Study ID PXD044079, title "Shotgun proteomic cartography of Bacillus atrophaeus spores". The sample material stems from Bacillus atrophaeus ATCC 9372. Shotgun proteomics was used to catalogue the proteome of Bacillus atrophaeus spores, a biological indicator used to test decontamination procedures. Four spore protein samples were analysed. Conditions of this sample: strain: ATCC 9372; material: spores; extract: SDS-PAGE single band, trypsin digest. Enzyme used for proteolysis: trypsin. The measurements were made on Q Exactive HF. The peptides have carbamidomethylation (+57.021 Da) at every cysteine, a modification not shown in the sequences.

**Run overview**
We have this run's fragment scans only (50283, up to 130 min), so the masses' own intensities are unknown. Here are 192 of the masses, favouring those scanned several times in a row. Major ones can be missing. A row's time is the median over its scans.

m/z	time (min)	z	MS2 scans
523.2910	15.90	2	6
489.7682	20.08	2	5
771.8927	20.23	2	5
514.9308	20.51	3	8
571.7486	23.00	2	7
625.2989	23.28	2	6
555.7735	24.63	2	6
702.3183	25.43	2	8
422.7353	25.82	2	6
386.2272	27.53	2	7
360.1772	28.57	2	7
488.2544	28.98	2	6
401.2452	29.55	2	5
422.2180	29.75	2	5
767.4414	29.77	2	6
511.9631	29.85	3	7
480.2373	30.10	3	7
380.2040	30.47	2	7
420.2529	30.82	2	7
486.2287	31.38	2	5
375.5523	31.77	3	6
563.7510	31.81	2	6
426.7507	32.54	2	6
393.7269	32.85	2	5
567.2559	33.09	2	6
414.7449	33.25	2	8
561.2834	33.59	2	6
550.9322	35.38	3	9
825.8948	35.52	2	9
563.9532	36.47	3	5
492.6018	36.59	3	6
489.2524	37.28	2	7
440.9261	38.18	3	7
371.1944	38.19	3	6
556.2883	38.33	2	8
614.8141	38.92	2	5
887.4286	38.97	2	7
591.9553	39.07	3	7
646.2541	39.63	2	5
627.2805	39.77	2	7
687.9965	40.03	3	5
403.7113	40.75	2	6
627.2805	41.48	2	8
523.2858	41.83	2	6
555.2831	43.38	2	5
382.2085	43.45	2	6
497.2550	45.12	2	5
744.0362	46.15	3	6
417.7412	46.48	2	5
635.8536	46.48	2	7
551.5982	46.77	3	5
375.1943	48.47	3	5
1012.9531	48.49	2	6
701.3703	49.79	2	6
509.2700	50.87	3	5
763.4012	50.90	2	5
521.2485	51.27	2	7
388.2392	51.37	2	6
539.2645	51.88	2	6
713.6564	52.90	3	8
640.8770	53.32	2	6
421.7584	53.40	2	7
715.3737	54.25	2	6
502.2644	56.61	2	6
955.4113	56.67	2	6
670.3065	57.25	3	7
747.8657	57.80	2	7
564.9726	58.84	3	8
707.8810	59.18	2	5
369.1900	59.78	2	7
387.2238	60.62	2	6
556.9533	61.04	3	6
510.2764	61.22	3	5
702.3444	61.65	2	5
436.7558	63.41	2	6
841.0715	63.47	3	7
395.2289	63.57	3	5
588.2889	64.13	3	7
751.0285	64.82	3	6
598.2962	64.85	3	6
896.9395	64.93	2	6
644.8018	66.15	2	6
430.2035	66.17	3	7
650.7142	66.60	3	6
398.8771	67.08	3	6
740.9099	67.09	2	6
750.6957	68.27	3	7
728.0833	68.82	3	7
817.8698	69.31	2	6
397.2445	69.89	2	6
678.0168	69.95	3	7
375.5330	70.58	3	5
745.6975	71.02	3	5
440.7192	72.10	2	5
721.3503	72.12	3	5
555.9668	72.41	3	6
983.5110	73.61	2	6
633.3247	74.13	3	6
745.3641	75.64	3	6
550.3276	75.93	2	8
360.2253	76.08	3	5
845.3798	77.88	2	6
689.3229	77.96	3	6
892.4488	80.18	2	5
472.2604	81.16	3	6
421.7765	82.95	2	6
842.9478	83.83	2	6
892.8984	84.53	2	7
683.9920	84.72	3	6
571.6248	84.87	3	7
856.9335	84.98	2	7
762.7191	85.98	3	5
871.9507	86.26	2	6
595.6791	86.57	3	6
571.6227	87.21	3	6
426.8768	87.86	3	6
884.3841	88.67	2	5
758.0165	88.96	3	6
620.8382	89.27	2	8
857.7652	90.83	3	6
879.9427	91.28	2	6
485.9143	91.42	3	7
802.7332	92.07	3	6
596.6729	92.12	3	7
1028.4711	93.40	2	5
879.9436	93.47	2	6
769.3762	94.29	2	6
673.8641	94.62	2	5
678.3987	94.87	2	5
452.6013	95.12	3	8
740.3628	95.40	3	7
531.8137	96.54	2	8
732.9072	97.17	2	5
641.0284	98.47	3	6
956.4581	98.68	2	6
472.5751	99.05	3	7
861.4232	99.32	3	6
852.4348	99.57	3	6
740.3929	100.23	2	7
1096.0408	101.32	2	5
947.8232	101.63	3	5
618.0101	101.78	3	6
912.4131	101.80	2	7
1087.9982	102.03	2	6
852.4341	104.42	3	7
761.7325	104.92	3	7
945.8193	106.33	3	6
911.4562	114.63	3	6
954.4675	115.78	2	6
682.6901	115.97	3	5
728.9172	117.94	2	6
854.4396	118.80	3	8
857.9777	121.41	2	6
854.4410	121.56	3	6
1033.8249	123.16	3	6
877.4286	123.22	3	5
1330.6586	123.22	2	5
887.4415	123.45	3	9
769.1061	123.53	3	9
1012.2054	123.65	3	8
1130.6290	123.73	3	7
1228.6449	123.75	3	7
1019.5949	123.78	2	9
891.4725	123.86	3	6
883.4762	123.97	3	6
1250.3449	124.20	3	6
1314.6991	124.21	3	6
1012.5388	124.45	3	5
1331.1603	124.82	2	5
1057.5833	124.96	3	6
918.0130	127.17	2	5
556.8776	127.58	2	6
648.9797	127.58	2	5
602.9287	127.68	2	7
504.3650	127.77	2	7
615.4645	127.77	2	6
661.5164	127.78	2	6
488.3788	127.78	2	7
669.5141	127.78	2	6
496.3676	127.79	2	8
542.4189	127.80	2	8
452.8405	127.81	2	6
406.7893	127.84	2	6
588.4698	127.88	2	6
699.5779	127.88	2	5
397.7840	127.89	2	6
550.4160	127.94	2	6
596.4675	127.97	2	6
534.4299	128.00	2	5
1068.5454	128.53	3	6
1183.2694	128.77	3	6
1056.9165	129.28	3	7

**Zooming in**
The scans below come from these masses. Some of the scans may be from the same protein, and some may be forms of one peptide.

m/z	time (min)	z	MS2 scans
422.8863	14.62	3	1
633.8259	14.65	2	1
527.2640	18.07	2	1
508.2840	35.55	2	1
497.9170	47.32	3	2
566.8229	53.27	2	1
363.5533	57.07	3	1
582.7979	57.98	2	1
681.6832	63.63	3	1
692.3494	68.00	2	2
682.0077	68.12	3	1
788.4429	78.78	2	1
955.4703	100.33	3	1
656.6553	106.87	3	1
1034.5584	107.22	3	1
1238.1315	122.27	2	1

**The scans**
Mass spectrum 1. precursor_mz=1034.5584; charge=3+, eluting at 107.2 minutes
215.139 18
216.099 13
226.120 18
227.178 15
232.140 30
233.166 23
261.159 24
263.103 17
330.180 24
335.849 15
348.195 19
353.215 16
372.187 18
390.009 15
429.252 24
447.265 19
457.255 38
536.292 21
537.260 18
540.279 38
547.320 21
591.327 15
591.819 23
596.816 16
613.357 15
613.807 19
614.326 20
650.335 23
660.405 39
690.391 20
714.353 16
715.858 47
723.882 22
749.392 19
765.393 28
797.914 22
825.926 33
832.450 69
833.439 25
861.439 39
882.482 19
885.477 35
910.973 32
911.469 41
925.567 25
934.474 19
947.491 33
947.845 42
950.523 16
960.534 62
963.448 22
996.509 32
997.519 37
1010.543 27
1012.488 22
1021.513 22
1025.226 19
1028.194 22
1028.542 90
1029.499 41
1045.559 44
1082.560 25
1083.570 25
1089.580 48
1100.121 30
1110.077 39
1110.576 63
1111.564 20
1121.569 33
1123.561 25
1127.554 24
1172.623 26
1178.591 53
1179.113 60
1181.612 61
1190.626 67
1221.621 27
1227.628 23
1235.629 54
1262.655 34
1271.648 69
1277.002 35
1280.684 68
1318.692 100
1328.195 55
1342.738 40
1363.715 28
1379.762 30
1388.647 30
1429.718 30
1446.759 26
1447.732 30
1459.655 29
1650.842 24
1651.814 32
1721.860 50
Annotation:
ion	m/z
y2	232.140
y5	547.320
y6	660.405
y8	832.450
y9	960.534
y10	1089.580
y11	1190.626
y13	1318.692
y14	1446.759
y14^2	723.882
y16	1650.842
y16^2	825.926
y17	1721.860
y17^2	861.439
y18^2	910.973
y21^2	1045.559
y22^2	1110.077
y24^2	1235.629
b2	261.159
b3	348.195
b4	447.265
b8	882.482
b10	1082.560
b11	1181.612
b11^2	591.327
b12	1280.684
b13	1379.762
b13^2	690.391
b26^2	1328.195
y10-18^2	536.292
y11-18	1172.623
y14-17	1429.718
y25-17^2	1262.655
b3-18	330.180
b4-18	429.252
b18-18^2	911.469
b19-17^2	947.491
b20-18^2	997.519
a2	233.166
p-17^3	1028.542
int(IT)	215.139
b10 isotope	1083.570
y22^2 isotope	1110.576
Candidate sequences:
* LFSVLANHEAVVVAGFQGATEKGDITTIGR via the M+1 peak, 99%
From: Aspartokinase (BATR1942_06185, A0ABN3Z9D3)

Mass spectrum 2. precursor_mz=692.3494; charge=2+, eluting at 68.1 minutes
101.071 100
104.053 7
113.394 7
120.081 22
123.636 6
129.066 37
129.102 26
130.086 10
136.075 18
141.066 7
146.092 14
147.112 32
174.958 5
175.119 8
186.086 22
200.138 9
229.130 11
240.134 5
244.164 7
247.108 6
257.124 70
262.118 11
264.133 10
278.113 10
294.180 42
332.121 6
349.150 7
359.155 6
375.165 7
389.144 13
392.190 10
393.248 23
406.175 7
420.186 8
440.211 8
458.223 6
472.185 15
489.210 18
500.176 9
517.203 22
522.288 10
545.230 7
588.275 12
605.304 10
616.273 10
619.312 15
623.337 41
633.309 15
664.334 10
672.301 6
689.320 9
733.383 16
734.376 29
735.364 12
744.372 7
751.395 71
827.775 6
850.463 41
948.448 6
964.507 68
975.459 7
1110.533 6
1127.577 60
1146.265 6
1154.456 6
Annotation:
ion	m/z
y1	147.112
y2	294.180
y3	393.248
y4	522.288
y5	623.337
y6	751.395
y7	850.463
y8	964.507
y9	1127.577
b2	129.066
b3	257.124
b4	420.186
y1-18	129.102
y1-17	130.086
y6-18	733.383
y6-17	734.376
y9-17	1110.533
y10-18^2	619.312
b5-17	517.203
b6-17	616.273
a2	101.071
a3	229.130
a4	392.190
int(GQ)	186.086
int(YN)	278.113
int(GQY)	349.150
int(QTE)	359.155
int(VQTE)	458.223
Imm-F	120.081
Imm-Y	136.075
Candidate sequences:
* AGQYNVQTEVFK, 99%
From: Aspartokinase (BATR1942_06185, A0ABN3Z9D3)

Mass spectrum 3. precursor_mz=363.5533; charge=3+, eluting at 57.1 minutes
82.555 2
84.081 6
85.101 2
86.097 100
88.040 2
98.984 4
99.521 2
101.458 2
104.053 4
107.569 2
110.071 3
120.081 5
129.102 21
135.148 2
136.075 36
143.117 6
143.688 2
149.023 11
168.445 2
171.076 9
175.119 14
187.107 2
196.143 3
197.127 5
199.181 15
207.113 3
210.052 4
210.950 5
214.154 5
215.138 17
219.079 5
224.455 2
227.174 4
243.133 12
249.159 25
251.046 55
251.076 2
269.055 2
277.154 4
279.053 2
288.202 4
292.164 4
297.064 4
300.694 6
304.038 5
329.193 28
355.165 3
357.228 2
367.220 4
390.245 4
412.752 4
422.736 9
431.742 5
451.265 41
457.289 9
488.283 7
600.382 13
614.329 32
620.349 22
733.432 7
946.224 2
Annotation:
ion	m/z
y1	175.119
y3	329.193
y4	457.289
y5	620.349
y6	733.432
y6^2	367.220
y7^2	431.742
y8^2	488.283
b2	227.174
y7-18^2	422.736
a2	199.181
int(LE-28)	215.138
int(LE)	243.133
int(IY-28)	249.159
int(IY)	277.154
int(YK)	292.164
Imm-K-17	84.081
Imm-L/I	86.097
Imm-Y	136.075
Candidate sequences:
* LLEIYKPGR, 99%
From: Citrate synthase (BATR1942_02320, A0ABM5LU94)

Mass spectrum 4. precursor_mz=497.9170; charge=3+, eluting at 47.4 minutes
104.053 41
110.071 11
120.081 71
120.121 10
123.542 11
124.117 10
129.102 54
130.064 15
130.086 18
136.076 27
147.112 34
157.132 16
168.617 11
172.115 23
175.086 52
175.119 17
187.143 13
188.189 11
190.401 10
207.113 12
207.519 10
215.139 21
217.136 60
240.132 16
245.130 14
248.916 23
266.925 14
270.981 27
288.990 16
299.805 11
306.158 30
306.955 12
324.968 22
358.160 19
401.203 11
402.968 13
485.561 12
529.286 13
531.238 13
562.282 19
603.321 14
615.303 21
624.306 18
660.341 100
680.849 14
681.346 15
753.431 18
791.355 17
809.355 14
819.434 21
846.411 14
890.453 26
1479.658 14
Annotation:
ion	m/z
y1	147.112
y5	562.282
y8	890.453
y11^2	624.306
y12^2	680.849
b2	245.130
y1-18	129.102
y1-17	130.086
y7-18^2	401.203
y11-18^2	615.303
a2	217.136
int(LED)	358.160
Imm-M	104.053
y12^2 isotope	681.346
Candidate sequences:
* MLEDIAEKSQAEK, 99%
From: Citrate synthase (BATR1942_02320, A0ABM5LU94)

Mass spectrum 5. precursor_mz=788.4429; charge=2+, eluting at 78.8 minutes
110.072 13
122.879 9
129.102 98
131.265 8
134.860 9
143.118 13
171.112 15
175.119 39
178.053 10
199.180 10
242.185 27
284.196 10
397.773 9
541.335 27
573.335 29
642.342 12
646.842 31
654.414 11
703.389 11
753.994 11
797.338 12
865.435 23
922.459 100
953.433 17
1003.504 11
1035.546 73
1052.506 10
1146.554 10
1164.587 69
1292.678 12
Annotation:
ion	m/z
y1	175.119
y5	573.335
y7	865.435
y8	922.459
y9	1035.546
y10	1164.587
y11	1292.678
y11^2	646.842
y12^2	703.389
b2	171.112
b3	284.196
b5	541.335
b6	654.414
b12-17^2	642.342
a2	143.118
int(LK)	242.185
Candidate sequences:
* GILKELGYEPTVTR, 99%
From: Aspartokinase (BATR1942_06185, A0ABN3Z9D3)

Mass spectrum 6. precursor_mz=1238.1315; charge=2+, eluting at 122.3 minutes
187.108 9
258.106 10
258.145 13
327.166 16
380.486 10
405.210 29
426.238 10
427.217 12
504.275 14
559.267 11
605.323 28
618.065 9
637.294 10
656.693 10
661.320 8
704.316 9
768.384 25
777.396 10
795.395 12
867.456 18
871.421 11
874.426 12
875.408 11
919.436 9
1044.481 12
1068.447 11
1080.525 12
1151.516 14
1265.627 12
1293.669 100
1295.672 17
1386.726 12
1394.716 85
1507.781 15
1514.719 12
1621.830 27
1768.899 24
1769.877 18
Annotation:
ion	m/z
y4	405.210
y5	504.275
y6	605.323
y7	768.384
y8	867.456
y12	1293.669
y13	1394.716
y14	1507.781
y15	1621.830
y16	1768.899
b3	258.145
b6	559.267
b10	1080.525
b4-18	327.166
b5-18	426.238
int(SV)	187.108
int(PSEI)	427.217
Candidate sequences:
* SGISVDFFNITPSEIVYTVSGNK via the M+1 peak, 99%
From: Aspartokinase (BATR1942_06185, A0ABN3Z9D3)

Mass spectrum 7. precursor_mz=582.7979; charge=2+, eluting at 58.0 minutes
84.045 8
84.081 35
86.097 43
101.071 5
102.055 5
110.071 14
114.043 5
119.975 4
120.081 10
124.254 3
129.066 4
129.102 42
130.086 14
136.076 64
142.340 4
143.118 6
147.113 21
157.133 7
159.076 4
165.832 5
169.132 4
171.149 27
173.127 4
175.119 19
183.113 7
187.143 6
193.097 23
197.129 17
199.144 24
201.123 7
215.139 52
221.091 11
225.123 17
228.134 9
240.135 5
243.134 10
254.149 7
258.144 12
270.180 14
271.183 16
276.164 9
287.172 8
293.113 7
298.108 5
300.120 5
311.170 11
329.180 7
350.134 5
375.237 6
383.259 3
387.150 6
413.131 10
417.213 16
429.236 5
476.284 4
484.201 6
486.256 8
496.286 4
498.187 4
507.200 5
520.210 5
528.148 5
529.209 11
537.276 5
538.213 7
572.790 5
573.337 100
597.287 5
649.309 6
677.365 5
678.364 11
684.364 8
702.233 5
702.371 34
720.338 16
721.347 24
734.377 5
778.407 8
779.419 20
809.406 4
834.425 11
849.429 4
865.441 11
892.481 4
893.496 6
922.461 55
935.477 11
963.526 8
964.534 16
Compared with scan 5, this peptide measures about 411.29 Da lighter. Shared peaks include scan 5's y1, y5, y7 and y8.
Annotation:
ion	m/z
y1	175.119
y2	276.164
y3	375.237
y4	476.284
y5	573.337
y5^2	287.172
y6	702.371
y7	865.441
y8	922.461
b2	243.134
y6-18	684.364
b2-18	225.123
a1	102.055
a2	215.139
int(GYE)	350.134
Imm-E-18	84.045
Imm-L/I	86.097
Imm-Y	136.076
Candidate sequences:
* ELGYEPTVTR, 99%
From: Aspartokinase (BATR1942_06185, A0ABN3Z9D3)

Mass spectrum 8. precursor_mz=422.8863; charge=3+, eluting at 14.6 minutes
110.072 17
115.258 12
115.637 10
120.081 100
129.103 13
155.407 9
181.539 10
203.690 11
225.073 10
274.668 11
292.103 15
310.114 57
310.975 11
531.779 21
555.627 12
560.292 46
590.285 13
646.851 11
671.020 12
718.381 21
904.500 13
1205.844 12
Annotation:
ion	m/z
y5	590.285
y6	718.381
y8	904.500
y10^2	531.779
y11^2	560.292
Imm-F	120.081
Candidate sequences:
* FGGTSVKDDKGR, 90%
From: Aspartokinase (BATR1942_06185, A0ABN3Z9D3)

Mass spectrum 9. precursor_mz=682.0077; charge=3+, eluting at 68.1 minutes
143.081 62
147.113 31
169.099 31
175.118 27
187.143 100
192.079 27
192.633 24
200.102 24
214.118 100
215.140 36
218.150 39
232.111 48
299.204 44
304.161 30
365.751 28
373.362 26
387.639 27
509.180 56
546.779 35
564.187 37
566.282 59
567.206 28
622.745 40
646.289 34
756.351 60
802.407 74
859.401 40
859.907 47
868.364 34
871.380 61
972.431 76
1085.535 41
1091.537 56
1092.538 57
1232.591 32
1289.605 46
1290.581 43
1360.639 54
Annotation:
ion	m/z
y1	147.113
y2	218.150
y7	756.351
y8	871.380
y9	972.431
y10	1085.535
y11	1232.591
y12	1289.605
y13	1360.639
y17^2	859.401
b2	143.081
b3	214.118
y17^2 isotope	859.907
Candidate sequences:
* AAALTGAQAGFLTN(+0.98)GQHTDAK, 98%
From: Aspartokinase (BATR1942_06185, A0ABN3Z9D3)

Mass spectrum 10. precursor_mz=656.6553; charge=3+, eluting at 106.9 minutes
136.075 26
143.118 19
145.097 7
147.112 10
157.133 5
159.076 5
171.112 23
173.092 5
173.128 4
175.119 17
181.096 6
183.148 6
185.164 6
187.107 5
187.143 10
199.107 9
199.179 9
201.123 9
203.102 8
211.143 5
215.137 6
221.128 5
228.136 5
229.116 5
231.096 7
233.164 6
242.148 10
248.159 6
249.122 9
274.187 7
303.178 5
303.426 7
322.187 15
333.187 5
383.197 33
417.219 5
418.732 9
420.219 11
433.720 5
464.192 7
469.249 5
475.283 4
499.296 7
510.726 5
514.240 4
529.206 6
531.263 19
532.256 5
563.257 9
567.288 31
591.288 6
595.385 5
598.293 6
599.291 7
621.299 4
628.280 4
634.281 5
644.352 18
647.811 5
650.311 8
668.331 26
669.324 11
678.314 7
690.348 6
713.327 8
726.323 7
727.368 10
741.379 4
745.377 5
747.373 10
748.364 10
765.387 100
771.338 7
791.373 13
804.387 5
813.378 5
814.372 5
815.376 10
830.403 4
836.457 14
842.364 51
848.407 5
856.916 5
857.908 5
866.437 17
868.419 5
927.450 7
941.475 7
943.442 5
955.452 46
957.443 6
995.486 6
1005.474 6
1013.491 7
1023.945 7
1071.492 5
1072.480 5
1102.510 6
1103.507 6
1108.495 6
Annotation:
ion	m/z
y1	175.119
y3	333.187
y4	420.219
y5	567.288
y6	668.331
y7	765.387
y7^2	383.197
y8	866.437
y8^2	433.720
y9	1013.491
b3	322.187
b4	469.249
b5	598.293
b6	713.327
b7	842.364
b8	955.452
b9	1102.510
y7-18	747.373
y7-17	748.364
y9-18	995.486
y14-17^2	815.376
a2	157.133
a7	814.372
a8	927.450
int(SA)	159.076
int(TP-28)	171.112
int(TP-18)	181.096
int(TP)	199.107
int(FT-28)	221.128
int(FT)	249.122
int(HFED)	529.206
b9 isotope	1103.507
Candidate sequences:
* AIHFEDELFTPTFSASR, 99%
From: Citrate synthase (BATR1942_02320, A0ABM5LU94)

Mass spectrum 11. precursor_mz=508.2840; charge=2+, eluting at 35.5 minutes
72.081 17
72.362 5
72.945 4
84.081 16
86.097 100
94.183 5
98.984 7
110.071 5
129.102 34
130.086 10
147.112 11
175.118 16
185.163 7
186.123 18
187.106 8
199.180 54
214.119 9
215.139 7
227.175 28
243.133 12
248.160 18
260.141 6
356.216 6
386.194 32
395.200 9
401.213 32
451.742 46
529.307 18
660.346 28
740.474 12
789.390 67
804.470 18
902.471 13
Annotation:
ion	m/z
y1	175.118
y3	401.213
y4	529.307
y5	660.346
y6	789.390
y6^2	395.200
y7	902.471
y7^2	451.742
b2	227.175
b3	356.216
y6-18^2	386.194
a2	199.180
int(LE-28)	215.139
int(LE)	243.133
int(MK)	260.141
Imm-K-17	84.081
Imm-L/I	86.097
Candidate sequences:
* ILEMKPER, 99%
From: Aspartokinase (BATR1942_06185, A0ABN3Z9D3)

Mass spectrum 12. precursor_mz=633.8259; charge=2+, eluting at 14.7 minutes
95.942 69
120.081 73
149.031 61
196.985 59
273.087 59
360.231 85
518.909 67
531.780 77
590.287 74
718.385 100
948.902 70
Same neutral mass as scan 8, at another charge and at about the same time. Recurring here: scan 8's y5, y6 and y10^2.
Annotation:
ion	m/z
y3	360.231
y5	590.287
y6	718.385
y10^2	531.780
Imm-F	120.081
Candidate sequences:
* FGGTSVKDDKGR, 90%
From: Aspartokinase (BATR1942_06185, A0ABN3Z9D3)

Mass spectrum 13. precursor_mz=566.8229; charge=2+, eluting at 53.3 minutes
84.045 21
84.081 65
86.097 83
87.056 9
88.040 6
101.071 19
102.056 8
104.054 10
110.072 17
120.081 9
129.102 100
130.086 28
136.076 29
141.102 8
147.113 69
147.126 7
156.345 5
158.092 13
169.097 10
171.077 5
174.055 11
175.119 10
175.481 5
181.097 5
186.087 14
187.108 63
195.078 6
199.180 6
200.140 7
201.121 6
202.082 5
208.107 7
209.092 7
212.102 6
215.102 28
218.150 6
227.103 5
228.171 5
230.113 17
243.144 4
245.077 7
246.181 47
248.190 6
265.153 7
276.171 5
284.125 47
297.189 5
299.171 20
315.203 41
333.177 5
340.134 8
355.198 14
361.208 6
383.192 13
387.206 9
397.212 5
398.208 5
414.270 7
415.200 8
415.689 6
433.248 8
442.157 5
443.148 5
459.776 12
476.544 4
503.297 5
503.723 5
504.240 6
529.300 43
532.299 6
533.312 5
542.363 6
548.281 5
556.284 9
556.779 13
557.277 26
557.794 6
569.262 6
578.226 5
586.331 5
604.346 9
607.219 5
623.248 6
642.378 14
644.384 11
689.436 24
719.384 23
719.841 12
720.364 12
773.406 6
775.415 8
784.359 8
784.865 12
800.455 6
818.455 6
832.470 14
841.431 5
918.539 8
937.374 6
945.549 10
Annotation:
ion	m/z
y1	147.113
y2	218.150
y3	315.203
y4	414.270
y5	542.363
y6	689.436
y8	918.539
y8^2	459.776
b2	215.102
b6	719.384
b7	818.455
y1-18	129.102
y1-17	130.086
y2-18	200.140
y2-17	201.121
y7-17	800.455
a1	88.040
a2	187.108
int(QFKV)	503.297
Imm-Q-17	84.045
Imm-K-17	84.081
Imm-Q	101.071
Imm-F	120.081
Candidate sequences:
* DVTQFKVPAK, 99%
From: Aspartokinase (BATR1942_06185, A0ABN3Z9D3)

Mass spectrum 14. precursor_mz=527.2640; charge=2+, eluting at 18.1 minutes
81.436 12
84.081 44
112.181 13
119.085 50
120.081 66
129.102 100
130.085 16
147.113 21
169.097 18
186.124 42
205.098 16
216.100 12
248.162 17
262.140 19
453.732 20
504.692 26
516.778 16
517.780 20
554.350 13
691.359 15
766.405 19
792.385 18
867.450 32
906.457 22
Annotation:
ion	m/z
y1	147.113
y2	262.140
y6	691.359
y9	906.457
y9^2	453.732
b2	205.098
b8	792.385
y1-18	129.102
y1-17	130.085
int(GGT)	216.100
Imm-K-17	84.081
Imm-F	120.081
Candidate sequences:
* FGGTSVKDDK, 99%
From: Aspartokinase (BATR1942_06185, A0ABN3Z9D3)

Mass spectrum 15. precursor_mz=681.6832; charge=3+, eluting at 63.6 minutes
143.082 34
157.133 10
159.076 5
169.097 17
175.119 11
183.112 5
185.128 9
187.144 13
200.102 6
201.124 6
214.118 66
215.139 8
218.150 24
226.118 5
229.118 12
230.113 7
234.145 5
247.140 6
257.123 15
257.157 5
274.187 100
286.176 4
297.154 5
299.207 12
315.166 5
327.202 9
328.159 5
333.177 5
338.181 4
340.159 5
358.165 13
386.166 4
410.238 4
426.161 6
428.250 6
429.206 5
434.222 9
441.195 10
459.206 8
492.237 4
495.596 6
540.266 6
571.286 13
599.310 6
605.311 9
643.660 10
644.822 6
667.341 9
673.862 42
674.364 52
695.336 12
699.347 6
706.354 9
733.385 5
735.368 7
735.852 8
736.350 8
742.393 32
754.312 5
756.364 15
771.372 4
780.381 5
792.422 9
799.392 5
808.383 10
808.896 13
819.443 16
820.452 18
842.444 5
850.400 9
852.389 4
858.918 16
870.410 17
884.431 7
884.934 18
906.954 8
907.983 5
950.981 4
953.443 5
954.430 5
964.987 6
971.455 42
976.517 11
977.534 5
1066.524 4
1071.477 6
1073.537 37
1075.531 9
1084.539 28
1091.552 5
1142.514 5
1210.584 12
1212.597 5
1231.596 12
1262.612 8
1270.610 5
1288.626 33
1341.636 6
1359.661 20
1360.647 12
Against scan 9, this peptide measures about 0.97 Da lighter. The peaks in common include that scan's b2, b3, y2 and y7. Shifted by that mass: scan 9's y8 to 870.410, y9 to 971.455, y10 to 1084.539, y11 to 1231.596, y12 to 1288.626.
Annotation:
ion	m/z
y2	218.150
y3	333.177
y4	434.222
y5	571.286
y6	699.347
y7	756.364
y8	870.410
y9	971.455
y10	1084.539
y11	1231.596
y12	1288.626
y12^2	644.822
y13	1359.661
y17^2	858.918
y19^2	950.981
b2	143.082
b3	214.118
b4	327.202
b5	428.250
y2-17	201.124
y3-18	315.166
y8-18	852.389
y9-18	953.443
y9-17	954.430
y10-18	1066.524
y12-18	1270.610
y14-17^2	735.852
y15-17^2	771.372
y16-18^2	799.392
y17-17^2	850.400
y18-17^2	906.954
b5-18	410.238
b8-17	667.341
a4	299.207
int(TGA)	230.113
int(GAQ)	257.123
int(ALT)	286.176
y14-17^2 isotope	736.350
Candidate sequences:
* AAALTGAQAGFLTNGQHTDAK, 99%
From: Aspartokinase (BATR1942_06185, A0ABN3Z9D3)

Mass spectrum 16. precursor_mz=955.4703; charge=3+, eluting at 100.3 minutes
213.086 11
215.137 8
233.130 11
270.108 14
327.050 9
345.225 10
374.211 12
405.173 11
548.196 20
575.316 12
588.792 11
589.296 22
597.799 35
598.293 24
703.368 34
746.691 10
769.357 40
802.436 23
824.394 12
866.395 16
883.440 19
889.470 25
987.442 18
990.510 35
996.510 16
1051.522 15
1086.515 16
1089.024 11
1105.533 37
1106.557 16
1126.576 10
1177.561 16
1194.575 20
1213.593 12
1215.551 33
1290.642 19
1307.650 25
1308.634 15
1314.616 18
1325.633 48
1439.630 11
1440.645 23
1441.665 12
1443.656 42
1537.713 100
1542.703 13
Annotation: nothing assigned
Candidate sequences: unidentified

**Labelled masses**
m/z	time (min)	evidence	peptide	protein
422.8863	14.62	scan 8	FGGTSVKDDKGR	Aspartokinase (A0ABN3Z9D3)
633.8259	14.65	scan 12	FGGTSVKDDKGR	Aspartokinase (A0ABN3Z9D3)
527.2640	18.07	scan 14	FGGTSVKDDK	Aspartokinase (A0ABN3Z9D3)
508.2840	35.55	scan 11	ILEMKPER	Aspartokinase (A0ABN3Z9D3)
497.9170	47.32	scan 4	MLEDIAEKSQAEK	Citrate synthase (A0ABM5LU94)
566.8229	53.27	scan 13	DVTQFKVPAK	Aspartokinase (A0ABN3Z9D3)
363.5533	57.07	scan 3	LLEIYKPGR	Citrate synthase (A0ABM5LU94)
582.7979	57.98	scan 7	ELGYEPTVTR	Aspartokinase (A0ABN3Z9D3)
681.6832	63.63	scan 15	AAALTGAQAGFLTNGQHTDAK	Aspartokinase (A0ABN3Z9D3)
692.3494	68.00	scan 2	AGQYNVQTEVFK	Aspartokinase (A0ABN3Z9D3)
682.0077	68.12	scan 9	AAALTGAQAGFLTN(+0.98)GQHTDAK	Aspartokinase (A0ABN3Z9D3)
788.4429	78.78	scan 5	GILKELGYEPTVTR	Aspartokinase (A0ABN3Z9D3)
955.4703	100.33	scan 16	unlabelled	-
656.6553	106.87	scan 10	AIHFEDELFTPTFSASR	Citrate synthase (A0ABM5LU94)
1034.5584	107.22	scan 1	LFSVLANHEAVVVAGFQGATEKGDITTIGR via the M+1 peak	Aspartokinase (A0ABN3Z9D3)
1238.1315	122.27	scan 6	SGISVDFFNITPSEIVYTVSGNK via the M+1 peak	Aspartokinase (A0ABN3Z9D3)

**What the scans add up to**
- Scans 1, 2, 5, 6, 7, 8, 9, 11, 12, 13, 14 and 15: 10 peptides of Aspartokinase (BATR1942_06185, A0ABN3Z9D3). These scans cover residues 8-19, 97-155, 270-291, 296-318 and 324-337 of its 404 residues.
- Scans 3, 4 and 10: 3 peptides of Citrate synthase (BATR1942_02320, A0ABM5LU94). These scans cover residues 223-235, 292-300 and 316-332 of its 362 residues.